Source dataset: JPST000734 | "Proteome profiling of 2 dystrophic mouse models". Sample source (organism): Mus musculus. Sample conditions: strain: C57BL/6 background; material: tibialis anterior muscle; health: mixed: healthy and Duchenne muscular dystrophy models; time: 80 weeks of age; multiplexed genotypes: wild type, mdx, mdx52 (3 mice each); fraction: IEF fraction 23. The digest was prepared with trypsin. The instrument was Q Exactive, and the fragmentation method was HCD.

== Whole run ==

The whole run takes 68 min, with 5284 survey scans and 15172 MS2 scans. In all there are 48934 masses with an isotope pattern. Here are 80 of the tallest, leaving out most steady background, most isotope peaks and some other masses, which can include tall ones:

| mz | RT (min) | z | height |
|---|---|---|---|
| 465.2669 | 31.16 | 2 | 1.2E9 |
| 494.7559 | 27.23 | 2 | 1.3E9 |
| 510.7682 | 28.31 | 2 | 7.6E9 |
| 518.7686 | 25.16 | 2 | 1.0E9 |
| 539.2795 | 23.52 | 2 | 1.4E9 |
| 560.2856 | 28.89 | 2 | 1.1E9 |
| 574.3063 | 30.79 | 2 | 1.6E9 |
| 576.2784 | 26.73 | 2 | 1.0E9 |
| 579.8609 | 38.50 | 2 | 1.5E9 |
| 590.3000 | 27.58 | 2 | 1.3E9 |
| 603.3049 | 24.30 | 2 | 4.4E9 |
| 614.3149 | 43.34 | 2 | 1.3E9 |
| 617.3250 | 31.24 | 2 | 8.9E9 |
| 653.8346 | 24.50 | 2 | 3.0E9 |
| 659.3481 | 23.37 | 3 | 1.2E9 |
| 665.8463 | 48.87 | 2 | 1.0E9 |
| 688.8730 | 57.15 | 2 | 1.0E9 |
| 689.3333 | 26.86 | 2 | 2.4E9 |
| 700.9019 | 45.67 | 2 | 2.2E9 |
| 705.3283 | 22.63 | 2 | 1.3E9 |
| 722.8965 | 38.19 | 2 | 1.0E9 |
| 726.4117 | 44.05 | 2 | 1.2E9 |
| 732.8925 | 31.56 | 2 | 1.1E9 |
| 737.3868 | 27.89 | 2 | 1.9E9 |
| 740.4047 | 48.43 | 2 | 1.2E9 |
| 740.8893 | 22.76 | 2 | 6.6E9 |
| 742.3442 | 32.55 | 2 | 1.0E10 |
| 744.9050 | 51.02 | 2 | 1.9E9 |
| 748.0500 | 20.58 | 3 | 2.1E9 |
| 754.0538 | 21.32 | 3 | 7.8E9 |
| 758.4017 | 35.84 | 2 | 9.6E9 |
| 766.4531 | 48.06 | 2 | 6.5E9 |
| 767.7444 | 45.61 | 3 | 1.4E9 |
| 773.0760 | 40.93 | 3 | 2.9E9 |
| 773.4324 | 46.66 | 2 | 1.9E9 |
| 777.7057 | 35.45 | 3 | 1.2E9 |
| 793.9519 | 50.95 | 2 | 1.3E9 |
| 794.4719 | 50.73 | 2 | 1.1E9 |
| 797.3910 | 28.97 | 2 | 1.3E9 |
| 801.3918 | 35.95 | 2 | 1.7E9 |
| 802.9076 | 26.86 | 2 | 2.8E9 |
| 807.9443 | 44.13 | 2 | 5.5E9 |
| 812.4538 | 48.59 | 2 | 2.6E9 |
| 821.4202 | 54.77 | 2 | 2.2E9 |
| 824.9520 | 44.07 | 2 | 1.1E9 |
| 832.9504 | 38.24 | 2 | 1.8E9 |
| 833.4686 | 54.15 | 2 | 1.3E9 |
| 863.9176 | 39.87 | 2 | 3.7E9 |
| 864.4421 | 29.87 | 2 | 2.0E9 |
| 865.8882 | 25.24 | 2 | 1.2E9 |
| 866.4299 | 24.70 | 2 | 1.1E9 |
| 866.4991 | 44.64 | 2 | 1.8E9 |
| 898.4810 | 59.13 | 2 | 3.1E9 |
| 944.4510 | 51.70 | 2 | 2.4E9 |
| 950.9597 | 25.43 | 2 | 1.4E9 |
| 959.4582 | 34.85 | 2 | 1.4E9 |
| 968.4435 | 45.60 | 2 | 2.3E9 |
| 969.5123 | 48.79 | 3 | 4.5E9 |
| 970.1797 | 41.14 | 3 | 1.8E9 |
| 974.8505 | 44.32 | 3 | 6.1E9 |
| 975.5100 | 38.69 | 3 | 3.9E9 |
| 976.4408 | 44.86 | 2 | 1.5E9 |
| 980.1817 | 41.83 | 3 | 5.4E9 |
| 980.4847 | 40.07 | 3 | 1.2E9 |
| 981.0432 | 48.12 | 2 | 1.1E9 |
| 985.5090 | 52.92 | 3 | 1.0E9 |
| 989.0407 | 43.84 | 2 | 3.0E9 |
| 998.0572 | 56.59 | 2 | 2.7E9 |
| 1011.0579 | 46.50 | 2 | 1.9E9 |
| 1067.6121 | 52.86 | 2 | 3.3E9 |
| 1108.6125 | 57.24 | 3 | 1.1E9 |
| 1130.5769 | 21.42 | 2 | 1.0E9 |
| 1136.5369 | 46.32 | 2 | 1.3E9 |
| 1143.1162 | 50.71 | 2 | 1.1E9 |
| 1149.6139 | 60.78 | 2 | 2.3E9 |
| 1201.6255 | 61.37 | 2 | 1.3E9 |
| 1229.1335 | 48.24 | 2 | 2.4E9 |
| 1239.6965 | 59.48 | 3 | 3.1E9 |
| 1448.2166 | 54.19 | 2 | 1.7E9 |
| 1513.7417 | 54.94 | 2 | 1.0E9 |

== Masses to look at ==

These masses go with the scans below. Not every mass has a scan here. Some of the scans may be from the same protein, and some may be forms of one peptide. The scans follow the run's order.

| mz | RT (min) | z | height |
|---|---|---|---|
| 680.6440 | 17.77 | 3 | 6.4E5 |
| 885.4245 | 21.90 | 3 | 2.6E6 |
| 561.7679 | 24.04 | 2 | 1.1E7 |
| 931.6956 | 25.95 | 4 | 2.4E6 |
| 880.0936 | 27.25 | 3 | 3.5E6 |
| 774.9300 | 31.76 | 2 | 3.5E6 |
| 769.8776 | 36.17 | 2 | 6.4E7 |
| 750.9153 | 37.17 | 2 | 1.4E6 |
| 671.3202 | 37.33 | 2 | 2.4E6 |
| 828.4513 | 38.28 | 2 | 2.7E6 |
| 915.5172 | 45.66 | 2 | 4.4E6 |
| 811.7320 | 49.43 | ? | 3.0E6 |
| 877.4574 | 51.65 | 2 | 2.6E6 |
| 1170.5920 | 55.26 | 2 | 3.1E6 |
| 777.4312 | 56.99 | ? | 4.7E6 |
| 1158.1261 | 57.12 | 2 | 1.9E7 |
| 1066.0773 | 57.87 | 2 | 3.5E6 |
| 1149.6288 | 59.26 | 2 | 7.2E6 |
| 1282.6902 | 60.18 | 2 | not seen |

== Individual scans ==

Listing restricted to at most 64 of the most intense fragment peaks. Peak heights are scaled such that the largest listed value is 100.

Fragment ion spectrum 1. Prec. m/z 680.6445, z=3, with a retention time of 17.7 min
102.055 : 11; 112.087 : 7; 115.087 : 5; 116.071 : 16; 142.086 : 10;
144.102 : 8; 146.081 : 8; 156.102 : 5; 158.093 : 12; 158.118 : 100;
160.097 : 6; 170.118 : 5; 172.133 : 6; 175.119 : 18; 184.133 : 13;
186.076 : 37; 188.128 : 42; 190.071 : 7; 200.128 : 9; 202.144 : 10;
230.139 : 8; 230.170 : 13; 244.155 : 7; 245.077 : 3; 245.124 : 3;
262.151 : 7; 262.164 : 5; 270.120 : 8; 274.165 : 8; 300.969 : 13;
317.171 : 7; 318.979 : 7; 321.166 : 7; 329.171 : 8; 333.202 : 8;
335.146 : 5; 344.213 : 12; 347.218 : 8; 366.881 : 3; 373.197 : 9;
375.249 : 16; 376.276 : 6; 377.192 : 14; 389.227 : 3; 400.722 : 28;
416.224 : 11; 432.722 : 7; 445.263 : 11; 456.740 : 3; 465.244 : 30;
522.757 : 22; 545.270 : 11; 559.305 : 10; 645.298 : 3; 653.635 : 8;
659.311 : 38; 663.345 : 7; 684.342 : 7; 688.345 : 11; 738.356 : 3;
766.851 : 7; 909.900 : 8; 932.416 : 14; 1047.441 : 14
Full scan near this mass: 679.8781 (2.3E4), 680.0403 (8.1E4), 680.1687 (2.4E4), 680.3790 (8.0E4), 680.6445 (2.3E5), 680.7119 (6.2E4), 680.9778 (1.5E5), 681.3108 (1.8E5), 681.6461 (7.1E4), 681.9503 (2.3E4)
Candidate: (+229.16)-NTNEEDDEVREAM(+15.99)SR
Confidence in the match: 0.99
Protein: Double-strand break repair protein MRE11 (Mre11, Q61216)
Interpreted peaks: 102.055 -> E immonium; 112.087 -> R-NH3 immonium; 158.093 -> y1-NH3; 175.119 -> y1; 230.170 -> tag ion; 245.124 -> y2-NH3; 262.151 -> y2; 344.213 -> b1; 400.722 -> y7-CH4SO++; 416.224 -> y4-CH4SO; 432.722 -> y7++; 445.263 -> b2; 545.270 -> y5-CH4SO; 559.305 -> b3; 659.311 -> precursor-CH4SO+++; 688.345 -> b4; 932.416 -> b6; 1047.441 -> b7

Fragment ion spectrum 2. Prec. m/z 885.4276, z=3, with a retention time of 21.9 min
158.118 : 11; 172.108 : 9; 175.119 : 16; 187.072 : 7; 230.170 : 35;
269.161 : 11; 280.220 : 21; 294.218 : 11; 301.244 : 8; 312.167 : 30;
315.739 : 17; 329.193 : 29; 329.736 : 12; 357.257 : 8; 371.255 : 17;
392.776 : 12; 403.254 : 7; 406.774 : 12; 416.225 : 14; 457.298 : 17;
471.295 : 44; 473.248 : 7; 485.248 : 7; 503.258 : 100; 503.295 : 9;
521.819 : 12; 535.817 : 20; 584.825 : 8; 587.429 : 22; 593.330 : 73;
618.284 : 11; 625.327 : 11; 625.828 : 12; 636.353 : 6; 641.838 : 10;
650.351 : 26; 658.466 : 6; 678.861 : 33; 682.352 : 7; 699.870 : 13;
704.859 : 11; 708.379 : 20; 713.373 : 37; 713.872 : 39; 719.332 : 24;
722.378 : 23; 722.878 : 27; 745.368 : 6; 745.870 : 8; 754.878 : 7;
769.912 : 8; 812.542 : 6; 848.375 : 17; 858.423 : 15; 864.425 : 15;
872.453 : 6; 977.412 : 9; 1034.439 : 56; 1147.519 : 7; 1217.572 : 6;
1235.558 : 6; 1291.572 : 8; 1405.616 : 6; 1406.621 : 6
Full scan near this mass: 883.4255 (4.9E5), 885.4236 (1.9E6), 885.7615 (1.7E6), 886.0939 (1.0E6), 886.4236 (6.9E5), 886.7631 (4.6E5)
Candidate: (+229.16)-K(+229.16)AM(+15.99)AEEDNGSIGEETDSSPGR
Confidence in the match: 0.99
Protein: Stromal interaction molecule 1 (Stim1, P70302)
Interpreted peaks: 175.119 -> y1; 230.170 -> tag ion; 294.218 -> b1++; 312.167 -> y3-NH3; 329.193 -> y3; 329.736 -> b2++; 403.254 -> b3++; 416.225 -> y4; 485.248 -> y5-H2O; 503.258 -> y5; 503.295 -> b5++; 587.429 -> b1; 618.284 -> y6; 625.327 -> b7++; 625.828 -> b7++ iso1; 658.466 -> b2; 682.352 -> b8++; 719.332 -> y7; 745.368 -> b10-H2O++; 745.870 -> b10-NH3++; 812.542 -> b4-CH4SO; 848.375 -> y8; 977.412 -> y9; 1034.439 -> y10; 1147.519 -> y11; 1291.572 -> y13; 1405.616 -> y14; 1406.621 -> y14 iso1

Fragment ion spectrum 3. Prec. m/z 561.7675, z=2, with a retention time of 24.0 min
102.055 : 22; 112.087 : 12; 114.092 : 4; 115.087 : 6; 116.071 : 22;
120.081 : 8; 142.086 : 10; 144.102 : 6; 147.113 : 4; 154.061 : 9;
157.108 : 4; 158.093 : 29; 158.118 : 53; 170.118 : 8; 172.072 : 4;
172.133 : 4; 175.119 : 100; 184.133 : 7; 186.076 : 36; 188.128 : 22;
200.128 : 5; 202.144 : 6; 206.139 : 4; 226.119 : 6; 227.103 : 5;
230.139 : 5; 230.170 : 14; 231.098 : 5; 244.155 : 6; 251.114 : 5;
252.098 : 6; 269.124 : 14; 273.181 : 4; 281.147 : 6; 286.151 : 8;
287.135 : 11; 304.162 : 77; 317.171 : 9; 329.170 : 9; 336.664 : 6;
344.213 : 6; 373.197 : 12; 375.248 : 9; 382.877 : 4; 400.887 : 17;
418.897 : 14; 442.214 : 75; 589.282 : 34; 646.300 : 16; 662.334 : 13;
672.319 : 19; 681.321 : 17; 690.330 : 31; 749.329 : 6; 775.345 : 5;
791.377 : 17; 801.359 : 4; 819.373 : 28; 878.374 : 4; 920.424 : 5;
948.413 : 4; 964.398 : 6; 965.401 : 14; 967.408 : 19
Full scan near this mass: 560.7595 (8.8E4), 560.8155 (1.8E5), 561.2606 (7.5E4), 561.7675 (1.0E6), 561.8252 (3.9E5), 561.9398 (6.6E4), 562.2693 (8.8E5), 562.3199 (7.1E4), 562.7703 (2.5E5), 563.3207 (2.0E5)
Candidate: (+229.16)-D(-18.01)DFTEER
Confidence in the match: 0.45
Alternative assignments: (+229.16)-DD(-18.01)FTEER (0.45)
Protein: Succinate dehydrogenase [ubiquinone] iron-sulfur subunit, mitochondrial (Sdhb, Q9CQA3)
Interpreted peaks, assuming the first: 102.055 -> E immonium; 112.087 -> R-NH3 immonium; 120.081 -> F immonium; 157.108 -> y1-H2O; 158.093 -> y1-NH3; 175.119 -> y1; 230.170 -> tag ion; 231.098 -> TE internal; 286.151 -> y2-H2O; 287.135 -> y2-NH3; 304.162 -> y2; 442.214 -> b2; 589.282 -> b3; 662.334 -> a4; 672.319 -> b4-H2O; 681.321 -> y5; 690.330 -> b4; 791.377 -> a5; 801.359 -> b5-H2O; 819.373 -> b5; 920.424 -> a6; 948.413 -> b6

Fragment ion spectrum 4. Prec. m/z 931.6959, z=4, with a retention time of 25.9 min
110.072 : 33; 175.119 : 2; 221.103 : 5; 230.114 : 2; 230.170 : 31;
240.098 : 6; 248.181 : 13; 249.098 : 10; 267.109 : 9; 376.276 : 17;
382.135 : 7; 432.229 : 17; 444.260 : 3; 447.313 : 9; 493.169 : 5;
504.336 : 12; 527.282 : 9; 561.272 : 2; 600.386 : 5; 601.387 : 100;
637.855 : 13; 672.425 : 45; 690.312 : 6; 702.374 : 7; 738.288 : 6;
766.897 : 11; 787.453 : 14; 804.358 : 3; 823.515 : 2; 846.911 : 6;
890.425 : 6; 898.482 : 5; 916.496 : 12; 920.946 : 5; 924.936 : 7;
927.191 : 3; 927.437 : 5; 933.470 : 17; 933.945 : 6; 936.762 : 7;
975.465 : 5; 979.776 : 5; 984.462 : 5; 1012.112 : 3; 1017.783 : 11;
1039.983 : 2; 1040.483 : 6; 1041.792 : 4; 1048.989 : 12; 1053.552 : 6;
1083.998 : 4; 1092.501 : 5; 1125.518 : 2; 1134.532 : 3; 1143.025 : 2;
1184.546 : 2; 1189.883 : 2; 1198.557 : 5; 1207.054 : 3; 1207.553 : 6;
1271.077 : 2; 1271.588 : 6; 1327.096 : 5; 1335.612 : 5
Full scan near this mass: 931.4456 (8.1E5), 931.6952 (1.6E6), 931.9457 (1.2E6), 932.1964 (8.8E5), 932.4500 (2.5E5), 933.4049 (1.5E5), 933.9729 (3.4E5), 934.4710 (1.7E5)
Candidate: (+229.16)-SDEENLK(+229.16)EEC(+57.02)SSTESTQQEHEDAPGAK(+229.16) as its M+1 isotope
Confidence in the match: 0.99
Protein: Pleckstrin homology-like domain family B member 1 (Phldb1, Q6PDH0)
Interpreted peaks: 110.072 -> H immonium; 230.114 -> TQ internal; 230.170 -> tag ion; 249.098 -> EH-H2O internal; 267.109 -> EH internal; 376.276 -> y1; 382.135 -> HED internal; 432.229 -> b2; 447.313 -> y2; 504.336 -> y3; 527.282 -> y8++; 561.272 -> b3; 601.387 -> y4; 637.855 -> b7++; 672.425 -> y5; 690.312 -> b4; 702.374 -> b8++; 766.897 -> b9++; 787.453 -> y6; 804.358 -> b5; 846.911 -> b10++; 890.425 -> b11++; 898.482 -> y7-H2O; 916.496 -> y7; 924.936 -> b12-H2O++; 927.191 -> precursor-NH3++++; 927.437 -> precursor-NH3++++ iso1; 933.945 -> b12++; 975.465 -> b13-H2O++; 984.462 -> b13++; 1017.783 -> b22+++; 1039.983 -> b14-H2O++; 1040.483 -> b14-NH3++; 1048.989 -> b14++; 1053.552 -> y8; 1083.998 -> b15-NH3++; 1092.501 -> b15++; 1143.025 -> b16++; 1198.557 -> b17-NH3++; 1207.054 -> b17++; 1207.553 -> b17++ iso1; 1271.077 -> b18++; 1271.588 -> b18++ iso1; 1327.096 -> b19-NH3++; 1335.612 -> b19++

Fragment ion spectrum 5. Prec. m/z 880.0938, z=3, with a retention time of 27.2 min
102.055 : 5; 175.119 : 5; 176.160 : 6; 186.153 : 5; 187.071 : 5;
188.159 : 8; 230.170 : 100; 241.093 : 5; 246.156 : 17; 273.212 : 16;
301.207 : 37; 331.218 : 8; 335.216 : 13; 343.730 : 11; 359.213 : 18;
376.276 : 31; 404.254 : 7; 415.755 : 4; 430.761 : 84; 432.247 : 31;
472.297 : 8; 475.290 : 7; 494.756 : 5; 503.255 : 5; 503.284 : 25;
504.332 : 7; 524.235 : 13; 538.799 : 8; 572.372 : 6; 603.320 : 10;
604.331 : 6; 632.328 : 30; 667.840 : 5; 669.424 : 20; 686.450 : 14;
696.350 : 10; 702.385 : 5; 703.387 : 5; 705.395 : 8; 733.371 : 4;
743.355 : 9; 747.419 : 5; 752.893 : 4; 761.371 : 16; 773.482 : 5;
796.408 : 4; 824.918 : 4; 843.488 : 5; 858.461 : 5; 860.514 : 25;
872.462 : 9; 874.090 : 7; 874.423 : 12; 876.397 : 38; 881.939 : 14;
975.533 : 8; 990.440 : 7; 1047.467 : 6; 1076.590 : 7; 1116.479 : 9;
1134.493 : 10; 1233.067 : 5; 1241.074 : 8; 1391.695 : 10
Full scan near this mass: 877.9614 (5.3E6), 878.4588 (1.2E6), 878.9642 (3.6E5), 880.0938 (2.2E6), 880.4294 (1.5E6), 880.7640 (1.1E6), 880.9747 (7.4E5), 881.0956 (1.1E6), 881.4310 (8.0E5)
Candidate: (+229.16)-AMAEEDNGSIGEETDSSPGRK(+229.16)
Confidence in the match: 0.99
Protein: Stromal interaction molecule 1 (Stim1, P70302)
Interpreted peaks: 102.055 -> E immonium; 187.071 -> GE internal; 230.170 -> tag ion; 273.212 -> a1; 301.207 -> b1; 335.216 -> y4-NH3++; 343.730 -> y4++; 376.276 -> y1; 404.254 -> a2; 430.761 -> y6++; 432.247 -> b2; 475.290 -> a3; 503.284 -> b3; 538.799 -> y8++; 572.372 -> y3-NH3; 603.320 -> y9++; 604.331 -> a4; 632.328 -> b4; 667.840 -> y10++; 669.424 -> y4-NH3; 686.450 -> y4; 696.350 -> y11++; 733.371 -> a5; 743.355 -> b5-H2O; 752.893 -> y12++; 761.371 -> b5; 773.482 -> y5; 796.408 -> y13++; 824.918 -> y14++; 843.488 -> y6-NH3; 860.514 -> y6; 874.090 -> precursor-H2O+++; 874.423 -> precursor-NH3+++; 876.397 -> b6; 881.939 -> y15++; 975.533 -> y7; 990.440 -> b7; 1047.467 -> b8; 1076.590 -> y8; 1116.479 -> b9-H2O; 1134.493 -> b9; 1391.695 -> y11

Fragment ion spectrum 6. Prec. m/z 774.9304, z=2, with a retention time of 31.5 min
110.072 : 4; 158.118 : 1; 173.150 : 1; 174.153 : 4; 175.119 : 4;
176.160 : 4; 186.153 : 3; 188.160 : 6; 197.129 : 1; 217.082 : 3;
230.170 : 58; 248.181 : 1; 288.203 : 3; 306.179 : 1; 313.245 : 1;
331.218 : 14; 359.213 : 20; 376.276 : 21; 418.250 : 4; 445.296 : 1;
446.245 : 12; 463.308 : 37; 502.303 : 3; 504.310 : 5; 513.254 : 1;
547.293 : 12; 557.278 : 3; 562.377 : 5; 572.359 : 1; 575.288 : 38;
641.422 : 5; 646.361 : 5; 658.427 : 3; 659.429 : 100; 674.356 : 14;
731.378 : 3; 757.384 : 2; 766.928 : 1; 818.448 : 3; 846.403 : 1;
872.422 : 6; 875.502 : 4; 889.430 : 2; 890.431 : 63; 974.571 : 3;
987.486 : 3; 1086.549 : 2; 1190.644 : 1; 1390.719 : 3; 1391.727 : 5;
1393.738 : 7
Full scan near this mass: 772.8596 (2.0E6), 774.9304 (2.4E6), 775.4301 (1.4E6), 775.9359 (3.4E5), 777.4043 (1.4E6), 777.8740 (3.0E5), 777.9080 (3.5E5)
Candidate: (+229.16)-ESEVTDPVSK(+229.16)
Confidence in the match: 0.99
Protein: Xin actin-binding repeat-containing protein 1 (Xirp1, O70373)
Interpreted peaks: 197.129 -> PV internal; 217.082 -> SE internal; 230.170 -> tag ion; 331.218 -> a1; 359.213 -> b1; 376.276 -> y1; 418.250 -> a2; 445.296 -> y2-H2O; 446.245 -> b2; 463.308 -> y2; 547.293 -> a3; 557.278 -> b3-H2O; 562.377 -> y3; 575.288 -> b3; 641.422 -> y4-H2O; 646.361 -> a4; 659.429 -> y4; 674.356 -> b4; 872.422 -> b6-H2O; 875.502 -> y6; 890.431 -> b6; 974.571 -> y7; 987.486 -> b7; 1086.549 -> b8; 1190.644 -> y9

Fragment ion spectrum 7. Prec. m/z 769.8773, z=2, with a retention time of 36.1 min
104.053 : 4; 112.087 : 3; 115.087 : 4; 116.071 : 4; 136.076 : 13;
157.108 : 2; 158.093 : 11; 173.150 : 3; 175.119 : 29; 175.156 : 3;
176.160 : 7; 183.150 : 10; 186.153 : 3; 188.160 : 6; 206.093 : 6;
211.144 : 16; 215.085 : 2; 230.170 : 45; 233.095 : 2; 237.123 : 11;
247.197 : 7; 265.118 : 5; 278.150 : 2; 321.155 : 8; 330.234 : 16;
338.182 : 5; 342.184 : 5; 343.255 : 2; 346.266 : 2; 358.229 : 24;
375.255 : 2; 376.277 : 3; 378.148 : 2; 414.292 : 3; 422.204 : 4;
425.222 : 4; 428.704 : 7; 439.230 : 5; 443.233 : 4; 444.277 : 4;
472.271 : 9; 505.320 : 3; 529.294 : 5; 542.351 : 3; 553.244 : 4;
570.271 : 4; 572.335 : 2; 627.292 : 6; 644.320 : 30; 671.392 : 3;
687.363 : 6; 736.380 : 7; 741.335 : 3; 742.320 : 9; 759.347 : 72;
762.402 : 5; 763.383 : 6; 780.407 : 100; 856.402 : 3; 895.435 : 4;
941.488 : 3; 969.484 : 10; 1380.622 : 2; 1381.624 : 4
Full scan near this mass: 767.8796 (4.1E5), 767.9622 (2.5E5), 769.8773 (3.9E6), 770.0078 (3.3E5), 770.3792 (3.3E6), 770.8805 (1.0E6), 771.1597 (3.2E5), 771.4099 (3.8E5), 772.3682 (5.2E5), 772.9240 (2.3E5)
Candidate: (+229.16)-QNGDDPLMTYR
Confidence in the match: 0.99
Protein: Prelamin-A/C (Lmna, P48678)
Interpreted peaks: 104.053 -> M immonium; 112.087 -> R-NH3 immonium; 136.076 -> Y immonium; 157.108 -> y1-H2O; 158.093 -> y1-NH3; 175.119 -> y1; 183.150 -> PL-CO internal; 211.144 -> PL internal; 215.085 -> MT-H2O internal; 230.170 -> tag ion; 233.095 -> MT internal; 237.123 -> TY-CO internal; 265.118 -> TY internal; 321.155 -> y2-NH3; 330.234 -> a1; 338.182 -> y2; 342.184 -> y5++; 358.229 -> b1; 422.204 -> y3-NH3; 439.230 -> y3; 443.233 -> PLMT internal; 444.277 -> a2; 472.271 -> b2; 529.294 -> b3; 553.244 -> y4-NH3; 570.271 -> y4; 627.292 -> b4-NH3; 644.320 -> b4; 741.335 -> b5-H2O; 742.320 -> b5-NH3; 759.347 -> b5; 762.402 -> y6-H2O; 763.383 -> y6-NH3; 780.407 -> y6; 856.402 -> b6; 895.435 -> y7; 941.488 -> a7; 969.484 -> b7

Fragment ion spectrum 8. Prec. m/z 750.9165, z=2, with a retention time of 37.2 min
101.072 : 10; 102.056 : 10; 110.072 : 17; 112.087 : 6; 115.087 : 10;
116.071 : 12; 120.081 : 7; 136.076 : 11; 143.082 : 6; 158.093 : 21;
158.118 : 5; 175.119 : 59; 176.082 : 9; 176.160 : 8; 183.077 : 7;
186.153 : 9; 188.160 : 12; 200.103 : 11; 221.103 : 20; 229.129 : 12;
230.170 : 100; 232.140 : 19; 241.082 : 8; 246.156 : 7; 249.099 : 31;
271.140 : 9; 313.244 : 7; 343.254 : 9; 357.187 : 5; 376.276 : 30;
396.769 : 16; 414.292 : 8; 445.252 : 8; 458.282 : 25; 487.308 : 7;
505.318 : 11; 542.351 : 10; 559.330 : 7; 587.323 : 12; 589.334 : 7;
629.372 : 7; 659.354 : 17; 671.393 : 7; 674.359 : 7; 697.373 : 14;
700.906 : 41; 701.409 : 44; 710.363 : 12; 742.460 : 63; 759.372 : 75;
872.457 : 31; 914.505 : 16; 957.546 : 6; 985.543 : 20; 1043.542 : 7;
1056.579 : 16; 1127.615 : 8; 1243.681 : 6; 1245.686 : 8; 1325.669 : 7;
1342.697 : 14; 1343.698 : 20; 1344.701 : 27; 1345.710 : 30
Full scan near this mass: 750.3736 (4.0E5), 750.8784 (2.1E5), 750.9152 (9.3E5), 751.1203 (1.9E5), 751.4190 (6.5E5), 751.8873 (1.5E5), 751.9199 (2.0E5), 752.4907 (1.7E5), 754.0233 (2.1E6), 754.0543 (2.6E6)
Candidate: (+229.16)-K(+100.02)EGDLLAAQAR
Confidence in the match: 0.90
Protein: Prelamin-A/C (Lmna, P48678)
Interpreted peaks: 101.072 -> Q immonium; 102.056 -> E immonium; 112.087 -> R-NH3 immonium; 158.093 -> y1-NH3; 175.119 -> y1; 229.129 -> y2-NH3; 230.170 -> tag ion; 246.156 -> y2; 271.140 -> AAQ internal; 357.187 -> y3-NH3; 445.252 -> y4; 458.282 -> b1; 559.330 -> a2; 587.323 -> b2; 629.372 -> y6; 742.460 -> y7; 759.372 -> b4; 872.457 -> b5; 914.505 -> y9; 957.546 -> a6; 985.543 -> b6; 1043.542 -> y10; 1056.579 -> b7; 1127.615 -> b8

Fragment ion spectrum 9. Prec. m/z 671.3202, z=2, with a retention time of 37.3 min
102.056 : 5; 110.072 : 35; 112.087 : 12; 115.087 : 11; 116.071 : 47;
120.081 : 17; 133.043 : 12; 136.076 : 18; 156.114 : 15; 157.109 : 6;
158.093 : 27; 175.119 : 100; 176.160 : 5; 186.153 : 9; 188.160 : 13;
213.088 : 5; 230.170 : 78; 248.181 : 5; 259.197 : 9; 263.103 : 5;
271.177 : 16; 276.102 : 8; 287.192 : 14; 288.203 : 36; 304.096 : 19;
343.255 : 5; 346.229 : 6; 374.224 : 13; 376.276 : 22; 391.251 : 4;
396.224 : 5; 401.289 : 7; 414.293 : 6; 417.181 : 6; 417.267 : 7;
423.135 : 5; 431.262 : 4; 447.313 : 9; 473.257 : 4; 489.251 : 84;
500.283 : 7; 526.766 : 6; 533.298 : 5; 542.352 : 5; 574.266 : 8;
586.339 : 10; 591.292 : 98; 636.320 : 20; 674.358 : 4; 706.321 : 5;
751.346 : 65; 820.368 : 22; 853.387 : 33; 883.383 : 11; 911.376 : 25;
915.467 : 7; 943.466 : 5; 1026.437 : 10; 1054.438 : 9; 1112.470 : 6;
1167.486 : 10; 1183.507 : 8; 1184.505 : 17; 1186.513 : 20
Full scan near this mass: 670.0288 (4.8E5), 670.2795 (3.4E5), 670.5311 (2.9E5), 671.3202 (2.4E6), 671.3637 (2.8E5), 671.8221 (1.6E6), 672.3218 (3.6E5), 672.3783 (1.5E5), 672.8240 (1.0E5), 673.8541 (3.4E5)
Candidate: (+229.16)-GSDFDC(+57.02)E(+14.02)LR
Confidence in the match: 0.90
Protein: Heterogeneous nuclear ribonucleoprotein K (Hnrnpk, P61979)
Interpreted peaks: 112.087 -> R-NH3 immonium; 120.081 -> F immonium; 133.043 -> C(cam) immonium; 157.109 -> y1-H2O; 158.093 -> y1-NH3; 175.119 -> y1; 230.170 -> tag ion; 259.197 -> a1; 263.103 -> DF internal; 271.177 -> y2-NH3; 276.102 -> C(+57.02)E(+14.02)-CO internal; 287.192 -> b1; 288.203 -> y2; 304.096 -> C(+57.02)E(+14.02) internal; 346.229 -> a2; 374.224 -> b2; 417.181 -> C(+57.02)E(+14.02)L internal; 423.135 -> FDC(+57.02) internal; 431.262 -> y3; 489.251 -> b3; 574.266 -> y4-NH3; 591.292 -> y4; 636.320 -> b4; 706.321 -> y5; 751.346 -> b5; 853.387 -> y6; 883.383 -> a6; 911.376 -> b6; 1026.437 -> a7; 1054.438 -> b7

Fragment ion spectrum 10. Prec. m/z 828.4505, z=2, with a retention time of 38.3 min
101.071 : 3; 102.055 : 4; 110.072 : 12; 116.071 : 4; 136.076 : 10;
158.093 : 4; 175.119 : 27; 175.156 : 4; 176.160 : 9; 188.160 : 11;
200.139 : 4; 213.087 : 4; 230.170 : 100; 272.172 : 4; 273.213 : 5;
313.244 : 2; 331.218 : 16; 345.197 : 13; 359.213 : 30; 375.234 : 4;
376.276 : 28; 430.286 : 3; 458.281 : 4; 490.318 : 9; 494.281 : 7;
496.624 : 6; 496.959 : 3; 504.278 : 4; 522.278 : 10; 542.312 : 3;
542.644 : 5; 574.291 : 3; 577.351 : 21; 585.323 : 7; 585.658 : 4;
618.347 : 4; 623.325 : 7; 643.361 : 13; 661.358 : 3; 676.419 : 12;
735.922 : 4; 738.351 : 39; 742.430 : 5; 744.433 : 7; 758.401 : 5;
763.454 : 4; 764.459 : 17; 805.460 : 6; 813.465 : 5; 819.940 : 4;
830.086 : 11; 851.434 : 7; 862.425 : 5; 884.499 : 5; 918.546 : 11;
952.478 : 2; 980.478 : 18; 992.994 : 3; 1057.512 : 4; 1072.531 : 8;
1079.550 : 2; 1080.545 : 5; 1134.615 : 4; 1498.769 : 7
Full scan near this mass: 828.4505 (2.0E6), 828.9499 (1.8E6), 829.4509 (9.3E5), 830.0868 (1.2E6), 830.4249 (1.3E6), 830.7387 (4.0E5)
Candidate: (+229.16)-EYTDLEVSNK(+229.16)
Confidence in the match: 0.99
Protein: Reticulon-4 (Rtn4, Q99P72)
Interpreted peaks: 102.055 -> E immonium; 136.076 -> Y immonium; 230.170 -> tag ion; 331.218 -> a1; 359.213 -> b1; 376.276 -> y1; 490.318 -> y2; 494.281 -> a2; 522.278 -> b2; 577.351 -> y3; 623.325 -> b3; 676.419 -> y4; 738.351 -> b4; 805.460 -> y5; 819.940 -> precursor-NH3++; 851.434 -> b5; 918.546 -> y6; 952.478 -> a6; 980.478 -> b6; 1079.550 -> b7; 1134.615 -> y8

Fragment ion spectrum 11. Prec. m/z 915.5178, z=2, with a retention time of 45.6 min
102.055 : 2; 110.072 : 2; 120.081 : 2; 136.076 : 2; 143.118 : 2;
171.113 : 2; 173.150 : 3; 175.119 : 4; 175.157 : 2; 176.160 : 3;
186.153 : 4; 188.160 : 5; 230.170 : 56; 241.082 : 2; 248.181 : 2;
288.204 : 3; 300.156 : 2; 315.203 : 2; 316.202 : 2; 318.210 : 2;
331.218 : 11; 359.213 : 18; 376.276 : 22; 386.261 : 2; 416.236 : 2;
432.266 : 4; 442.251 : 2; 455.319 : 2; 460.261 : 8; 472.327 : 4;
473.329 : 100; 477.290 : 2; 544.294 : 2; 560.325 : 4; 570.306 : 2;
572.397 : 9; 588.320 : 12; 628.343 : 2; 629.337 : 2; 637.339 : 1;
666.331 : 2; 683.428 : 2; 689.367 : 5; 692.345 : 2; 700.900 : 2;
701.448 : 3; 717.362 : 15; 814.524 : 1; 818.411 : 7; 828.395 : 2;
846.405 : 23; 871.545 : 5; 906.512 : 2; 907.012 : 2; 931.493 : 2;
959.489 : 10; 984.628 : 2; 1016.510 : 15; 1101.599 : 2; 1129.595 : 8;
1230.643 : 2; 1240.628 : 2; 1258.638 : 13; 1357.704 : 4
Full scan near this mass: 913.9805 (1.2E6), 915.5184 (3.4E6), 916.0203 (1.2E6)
Candidate: (+229.16)-ETQEELGLEVPK(+229.16)
Confidence in the match: 0.99
Protein: Mitochondrial coenzyme A diphosphatase NUDT8 (Nudt8, Q9CR24)
Interpreted peaks: 102.055 -> E immonium; 143.118 -> LG-CO internal; 171.113 -> LG internal; 230.170 -> tag ion; 300.156 -> ELG internal; 331.218 -> a1; 359.213 -> b1; 376.276 -> y1; 432.266 -> a2; 442.251 -> b2-H2O; 455.319 -> y2-H2O; 460.261 -> b2; 473.329 -> y2; 560.325 -> a3; 570.306 -> b3-H2O; 572.397 -> y3; 588.320 -> b3; 683.428 -> y4-H2O; 689.367 -> a4; 717.362 -> b4; 814.524 -> y5; 818.411 -> a5; 828.395 -> b5-H2O; 846.405 -> b5; 871.545 -> y6; 906.512 -> precursor-H2O++; 907.012 -> precursor-NH3++; 931.493 -> a6; 959.489 -> b6; 984.628 -> y7; 1016.510 -> b7; 1101.599 -> a8; 1129.595 -> b8; 1230.643 -> a9; 1240.628 -> b9-H2O; 1258.638 -> b9; 1357.704 -> b10

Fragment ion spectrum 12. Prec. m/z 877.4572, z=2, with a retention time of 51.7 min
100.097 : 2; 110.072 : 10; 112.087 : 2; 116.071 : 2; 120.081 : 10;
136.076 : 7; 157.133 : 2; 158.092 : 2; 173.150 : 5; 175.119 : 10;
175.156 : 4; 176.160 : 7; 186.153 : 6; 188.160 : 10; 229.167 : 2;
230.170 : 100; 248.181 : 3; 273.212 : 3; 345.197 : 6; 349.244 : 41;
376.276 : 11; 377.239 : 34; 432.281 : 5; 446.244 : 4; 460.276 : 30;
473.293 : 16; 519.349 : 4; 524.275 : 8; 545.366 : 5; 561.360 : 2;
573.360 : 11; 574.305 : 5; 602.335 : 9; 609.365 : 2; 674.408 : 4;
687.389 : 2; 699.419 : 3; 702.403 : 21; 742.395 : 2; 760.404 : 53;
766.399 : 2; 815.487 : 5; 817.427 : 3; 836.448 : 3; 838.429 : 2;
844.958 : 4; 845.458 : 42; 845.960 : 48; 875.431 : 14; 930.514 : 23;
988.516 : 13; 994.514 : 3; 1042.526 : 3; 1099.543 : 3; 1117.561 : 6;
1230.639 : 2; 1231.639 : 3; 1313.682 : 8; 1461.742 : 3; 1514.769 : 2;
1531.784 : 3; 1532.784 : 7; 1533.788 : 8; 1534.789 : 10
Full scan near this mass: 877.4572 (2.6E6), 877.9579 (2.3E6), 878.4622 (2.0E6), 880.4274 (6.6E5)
Candidate: (+229.16)-FM(+15.99)IELDGTEN(-17.03)K(+229.16)
Confidence in the match: 0.75
Alternative assignments: something unlisted (0.25)
Protein: Beta-enolase (Eno3, P21550), if the peptide is right
Interpreted peaks: 120.081 -> F immonium; 230.170 -> tag ion; 349.244 -> a1; 376.276 -> y1; 377.239 -> b1; 460.276 -> b2-CH4SO; 473.293 -> y2; 524.275 -> b2; 573.360 -> b3-CH4SO; 602.335 -> y3; 609.365 -> a3; 702.403 -> b4-CH4SO; 742.395 -> y5-H2O; 760.404 -> y5; 766.399 -> b4; 815.487 -> b5-CH4SO; 845.458 -> precursor-CH4SO++; 845.960 -> precursor-CH4SO++ iso1; 875.431 -> y6; 930.514 -> b6-CH4SO; 988.516 -> y7; 994.514 -> b6; 1099.543 -> y8-H2O; 1117.561 -> y8; 1230.639 -> y9; 1231.639 -> y9 iso1; 1313.682 -> y10-CH4SO

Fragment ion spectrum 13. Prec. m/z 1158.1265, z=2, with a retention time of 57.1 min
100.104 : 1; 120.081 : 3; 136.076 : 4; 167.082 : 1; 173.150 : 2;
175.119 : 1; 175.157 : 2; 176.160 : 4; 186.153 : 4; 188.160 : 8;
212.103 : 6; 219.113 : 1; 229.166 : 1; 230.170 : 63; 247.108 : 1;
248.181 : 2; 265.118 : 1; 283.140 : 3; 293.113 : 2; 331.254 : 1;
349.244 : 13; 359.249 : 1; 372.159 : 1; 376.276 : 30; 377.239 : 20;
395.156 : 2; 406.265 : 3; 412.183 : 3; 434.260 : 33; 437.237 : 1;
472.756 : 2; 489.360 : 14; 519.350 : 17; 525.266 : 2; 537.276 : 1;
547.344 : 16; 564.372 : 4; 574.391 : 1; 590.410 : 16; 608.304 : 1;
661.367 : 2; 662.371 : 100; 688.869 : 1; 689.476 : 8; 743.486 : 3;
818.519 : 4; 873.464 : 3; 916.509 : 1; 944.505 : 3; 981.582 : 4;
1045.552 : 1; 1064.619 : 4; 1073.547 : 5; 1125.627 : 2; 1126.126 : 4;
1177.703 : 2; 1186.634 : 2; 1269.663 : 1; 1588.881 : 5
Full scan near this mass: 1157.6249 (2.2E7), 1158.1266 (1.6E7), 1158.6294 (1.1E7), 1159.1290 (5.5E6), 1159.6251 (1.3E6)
Candidate: (+229.16)-FGIDPNAELM(+15.99)YEVTLK(+229.16) as its M+1 isotope
Confidence in the match: 0.99
Protein: Peptidyl-prolyl cis-trans isomerase FKBP5 (Fkbp5, Q64378)
Interpreted peaks: 120.081 -> F immonium; 136.076 -> Y immonium; 212.103 -> PN internal; 230.170 -> tag ion; 265.118 -> YE-CO internal; 283.140 -> PNA internal; 293.113 -> YE internal; 349.244 -> a1; 359.249 -> y1-NH3; 376.276 -> y1; 377.239 -> b1; 406.265 -> a2; 412.183 -> PNAE internal; 434.260 -> b2; 489.360 -> y2; 519.350 -> a3; 525.266 -> PNAEL internal; 547.344 -> b3; 590.410 -> y3; 662.371 -> b4; 689.476 -> y4; 818.519 -> y5; 873.464 -> b6; 916.509 -> a7; 944.505 -> b7; 981.582 -> y6; 1045.552 -> a8; 1064.619 -> y7-CH4SO; 1073.547 -> b8; 1125.627 -> precursor-CH4SO++; 1126.126 -> precursor-CH4SO++ iso1; 1177.703 -> y8-CH4SO; 1186.634 -> b9; 1269.663 -> b10-CH4SO; 1588.881 -> y12-CH4SO

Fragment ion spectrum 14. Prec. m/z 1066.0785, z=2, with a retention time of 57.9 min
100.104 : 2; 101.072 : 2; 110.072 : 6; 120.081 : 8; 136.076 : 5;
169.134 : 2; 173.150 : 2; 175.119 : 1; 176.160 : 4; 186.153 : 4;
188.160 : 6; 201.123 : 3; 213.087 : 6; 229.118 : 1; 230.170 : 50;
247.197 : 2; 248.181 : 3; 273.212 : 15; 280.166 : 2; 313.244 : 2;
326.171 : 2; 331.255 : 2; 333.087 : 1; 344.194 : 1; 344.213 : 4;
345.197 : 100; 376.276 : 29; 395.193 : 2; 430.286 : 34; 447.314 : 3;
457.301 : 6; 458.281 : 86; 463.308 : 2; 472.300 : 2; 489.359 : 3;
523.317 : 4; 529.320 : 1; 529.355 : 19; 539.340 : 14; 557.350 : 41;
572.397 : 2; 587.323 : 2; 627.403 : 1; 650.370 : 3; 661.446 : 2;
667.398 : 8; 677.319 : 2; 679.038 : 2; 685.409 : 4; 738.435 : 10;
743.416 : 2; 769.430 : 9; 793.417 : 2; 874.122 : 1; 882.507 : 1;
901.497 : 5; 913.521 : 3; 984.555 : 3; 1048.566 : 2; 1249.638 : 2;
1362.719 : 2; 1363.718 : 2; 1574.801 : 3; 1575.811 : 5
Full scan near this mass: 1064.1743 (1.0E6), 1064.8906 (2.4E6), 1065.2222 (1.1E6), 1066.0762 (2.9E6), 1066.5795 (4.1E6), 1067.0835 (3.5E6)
Candidate: (+229.16)-DLVPDLSNFYAQYK(+229.16)
Confidence in the match: 0.99
Protein: Succinate dehydrogenase [ubiquinone] iron-sulfur subunit, mitochondrial (Sdhb, Q9CQA3)
Interpreted peaks: 101.072 -> Q immonium; 120.081 -> F immonium; 136.076 -> Y immonium; 201.123 -> LS internal; 213.087 -> PD internal; 229.118 -> DL internal; 230.170 -> tag ion; 326.171 -> PDL internal; 345.197 -> b1; 376.276 -> y1; 430.286 -> a2; 458.281 -> b2; 529.355 -> a3; 539.340 -> y2; 557.350 -> b3; 650.370 -> y3-NH3; 667.398 -> y3; 738.435 -> y4; 769.430 -> b5; 882.507 -> b6; 901.497 -> y5; 1048.566 -> y6; 1249.638 -> y8; 1362.719 -> y9; 1363.718 -> y9 iso1; 1574.801 -> y11; 1575.811 -> y11 iso1

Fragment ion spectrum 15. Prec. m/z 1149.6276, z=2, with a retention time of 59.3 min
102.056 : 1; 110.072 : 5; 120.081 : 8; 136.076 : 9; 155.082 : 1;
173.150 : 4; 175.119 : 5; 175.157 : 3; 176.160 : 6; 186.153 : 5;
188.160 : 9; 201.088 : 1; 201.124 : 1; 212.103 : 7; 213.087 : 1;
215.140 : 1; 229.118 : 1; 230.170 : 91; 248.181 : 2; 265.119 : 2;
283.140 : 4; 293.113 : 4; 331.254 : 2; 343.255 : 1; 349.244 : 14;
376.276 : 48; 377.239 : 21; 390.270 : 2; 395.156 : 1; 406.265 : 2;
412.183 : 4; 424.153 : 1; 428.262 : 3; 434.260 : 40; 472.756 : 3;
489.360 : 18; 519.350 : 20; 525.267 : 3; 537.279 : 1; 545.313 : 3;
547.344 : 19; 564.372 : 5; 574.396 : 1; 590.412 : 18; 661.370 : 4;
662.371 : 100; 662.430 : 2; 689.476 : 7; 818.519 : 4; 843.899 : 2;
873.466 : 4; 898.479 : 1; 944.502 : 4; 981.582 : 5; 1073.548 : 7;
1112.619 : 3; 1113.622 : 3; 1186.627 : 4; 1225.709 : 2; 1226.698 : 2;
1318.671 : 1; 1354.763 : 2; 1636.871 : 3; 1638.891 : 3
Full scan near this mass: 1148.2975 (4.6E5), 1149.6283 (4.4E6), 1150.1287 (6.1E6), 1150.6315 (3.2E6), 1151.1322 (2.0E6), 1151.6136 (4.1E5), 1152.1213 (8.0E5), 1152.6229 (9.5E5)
Candidate: (+229.16)-FGIDPNAELMYEVTLK(+229.16)
Confidence in the match: 0.99
Protein: Peptidyl-prolyl cis-trans isomerase FKBP5 (Fkbp5, Q64378)
Interpreted peaks: 102.056 -> E immonium; 120.081 -> F immonium; 136.076 -> Y immonium; 201.088 -> AE internal; 201.124 -> VT internal; 212.103 -> PN internal; 213.087 -> DP internal; 215.140 -> TL internal; 229.118 -> ID internal; 230.170 -> tag ion; 265.119 -> YE-CO internal; 283.140 -> PNA internal; 293.113 -> YE internal; 349.244 -> a1; 376.276 -> y1; 377.239 -> b1; 406.265 -> a2; 412.183 -> PNAE internal; 424.153 -> MYE internal; 434.260 -> b2; 489.360 -> y2; 519.350 -> a3; 525.267 -> PNAEL internal; 547.344 -> b3; 590.412 -> y3; 662.371 -> b4; 689.476 -> y4; 818.519 -> y5; 873.466 -> b6; 944.502 -> b7; 981.582 -> y6; 1073.548 -> b8; 1112.619 -> y7; 1113.622 -> y7 iso1; 1186.627 -> b9; 1225.709 -> y8; 1636.871 -> y12

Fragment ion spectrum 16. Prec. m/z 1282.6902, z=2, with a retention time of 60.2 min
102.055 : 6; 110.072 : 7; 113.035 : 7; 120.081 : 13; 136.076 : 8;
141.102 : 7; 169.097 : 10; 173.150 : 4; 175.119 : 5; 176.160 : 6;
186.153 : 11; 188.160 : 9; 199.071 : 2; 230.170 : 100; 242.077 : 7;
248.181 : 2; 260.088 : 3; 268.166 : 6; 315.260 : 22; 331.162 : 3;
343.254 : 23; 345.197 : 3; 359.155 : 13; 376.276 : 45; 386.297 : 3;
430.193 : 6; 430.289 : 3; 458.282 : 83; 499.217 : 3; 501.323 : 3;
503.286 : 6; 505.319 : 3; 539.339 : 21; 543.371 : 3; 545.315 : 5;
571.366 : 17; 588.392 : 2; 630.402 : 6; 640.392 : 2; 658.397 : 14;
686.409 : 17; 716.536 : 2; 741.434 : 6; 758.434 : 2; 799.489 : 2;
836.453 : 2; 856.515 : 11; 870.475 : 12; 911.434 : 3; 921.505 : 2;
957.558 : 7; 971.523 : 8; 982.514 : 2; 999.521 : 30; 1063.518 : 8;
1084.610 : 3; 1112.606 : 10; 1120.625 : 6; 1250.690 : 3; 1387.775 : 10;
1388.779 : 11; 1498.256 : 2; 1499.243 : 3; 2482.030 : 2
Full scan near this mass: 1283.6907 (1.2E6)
Candidate: (+229.16)-IDLSM(+15.99)EELPAVYTGLFYK(+229.16) as its M+1 isotope
Confidence in the match: 0.99
Protein: Nucleoside diphosphate-linked moiety X motif 6 (Nudt6, Q8CH40)
Interpreted peaks: 102.055 -> E immonium; 120.081 -> F immonium; 136.076 -> Y immonium; 141.102 -> PA-CO internal; 169.097 -> PA internal; 230.170 -> tag ion; 268.166 -> PAV internal; 315.260 -> a1; 343.254 -> b1; 376.276 -> y1; 430.289 -> a2; 458.282 -> b2; 539.339 -> y2; 543.371 -> a3; 571.366 -> b3; 630.402 -> a4; 640.392 -> b4-H2O; 658.397 -> b4; 686.409 -> y3; 741.434 -> b5-CH4SO; 799.489 -> y4; 856.515 -> y5; 870.475 -> b6-CH4SO; 957.558 -> y6; 999.521 -> b7-CH4SO; 1063.518 -> b7; 1112.606 -> b8-CH4SO; 1120.625 -> y7; 1387.775 -> y10; 1388.779 -> y10 iso1

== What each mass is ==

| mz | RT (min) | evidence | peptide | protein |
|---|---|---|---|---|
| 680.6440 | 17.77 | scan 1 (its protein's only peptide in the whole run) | (+229.16)-NTNEEDDEVREAM(+15.99)SR | Mre11 (rests on one peptide) |
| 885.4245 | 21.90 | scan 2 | (+229.16)-K(+229.16)AM(+15.99)AEEDNGSIGEETDSSPGR | Stim1 |
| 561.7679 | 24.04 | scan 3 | (+229.16)-D(-18.01)DFTEER (site uncertain) | Sdhb |
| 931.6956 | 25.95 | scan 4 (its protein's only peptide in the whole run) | (+229.16)-SDEENLK(+229.16)EEC(+57.02)SSTESTQQEHEDAPGAK(+229.16) as its M+1 isotope | Phldb1 (rests on one peptide) |
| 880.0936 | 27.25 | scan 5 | (+229.16)-AMAEEDNGSIGEETDSSPGRK(+229.16) | Stim1 |
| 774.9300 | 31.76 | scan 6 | (+229.16)-ESEVTDPVSK(+229.16) | Xirp1 |
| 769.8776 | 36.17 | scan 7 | (+229.16)-QNGDDPLMTYR | Lmna |
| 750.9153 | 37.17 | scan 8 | (+229.16)-K(+100.02)EGDLLAAQAR | Lmna |
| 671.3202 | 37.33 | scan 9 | (+229.16)-GSDFDC(+57.02)E(+14.02)LR | Hnrnpk |
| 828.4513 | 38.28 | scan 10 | (+229.16)-EYTDLEVSNK(+229.16) | Rtn4 |
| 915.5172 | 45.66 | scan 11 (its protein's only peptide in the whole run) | (+229.16)-ETQEELGLEVPK(+229.16) | Nudt8 (rests on one peptide) |
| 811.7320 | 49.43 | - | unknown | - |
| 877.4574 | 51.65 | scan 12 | (+229.16)-FM(+15.99)IELDGTEN(-17.03)K(+229.16) (uncertain) | Eno3, if the peptide is right |
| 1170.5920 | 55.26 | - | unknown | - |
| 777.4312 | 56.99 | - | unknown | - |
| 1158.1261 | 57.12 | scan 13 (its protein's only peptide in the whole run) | (+229.16)-FGIDPNAELM(+15.99)YEVTLK(+229.16) as its M+1 isotope | Fkbp5 (rests on one peptide) |
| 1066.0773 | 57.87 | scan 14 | (+229.16)-DLVPDLSNFYAQYK(+229.16) | Sdhb |
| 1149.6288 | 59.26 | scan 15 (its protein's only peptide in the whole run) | (+229.16)-FGIDPNAELMYEVTLK(+229.16) | Fkbp5 (rests on one peptide) |
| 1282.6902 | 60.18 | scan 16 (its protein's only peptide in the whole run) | (+229.16)-IDLSM(+15.99)EELPAVYTGLFYK(+229.16) as its M+1 isotope | Nudt6 (rests on one peptide) |

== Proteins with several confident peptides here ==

- Scans 2 and 5: 2 peptides of Stromal interaction molecule 1 (Stim1, P70302). These scans cover residues 651-672 of its 685 residues.
- Scans 3 and 14: 2 peptides of Succinate dehydrogenase [ubiquinone] iron-sulfur subunit, mitochondrial (Sdhb, Q9CQA3). These scans cover residues 140-153 and 226-232 of its 282 residues.
- Scans 7 and 8: 2 peptides of Prelamin-A/C (Lmna, P48678). These scans cover residues 123-133 and 472-482 of its 665 residues.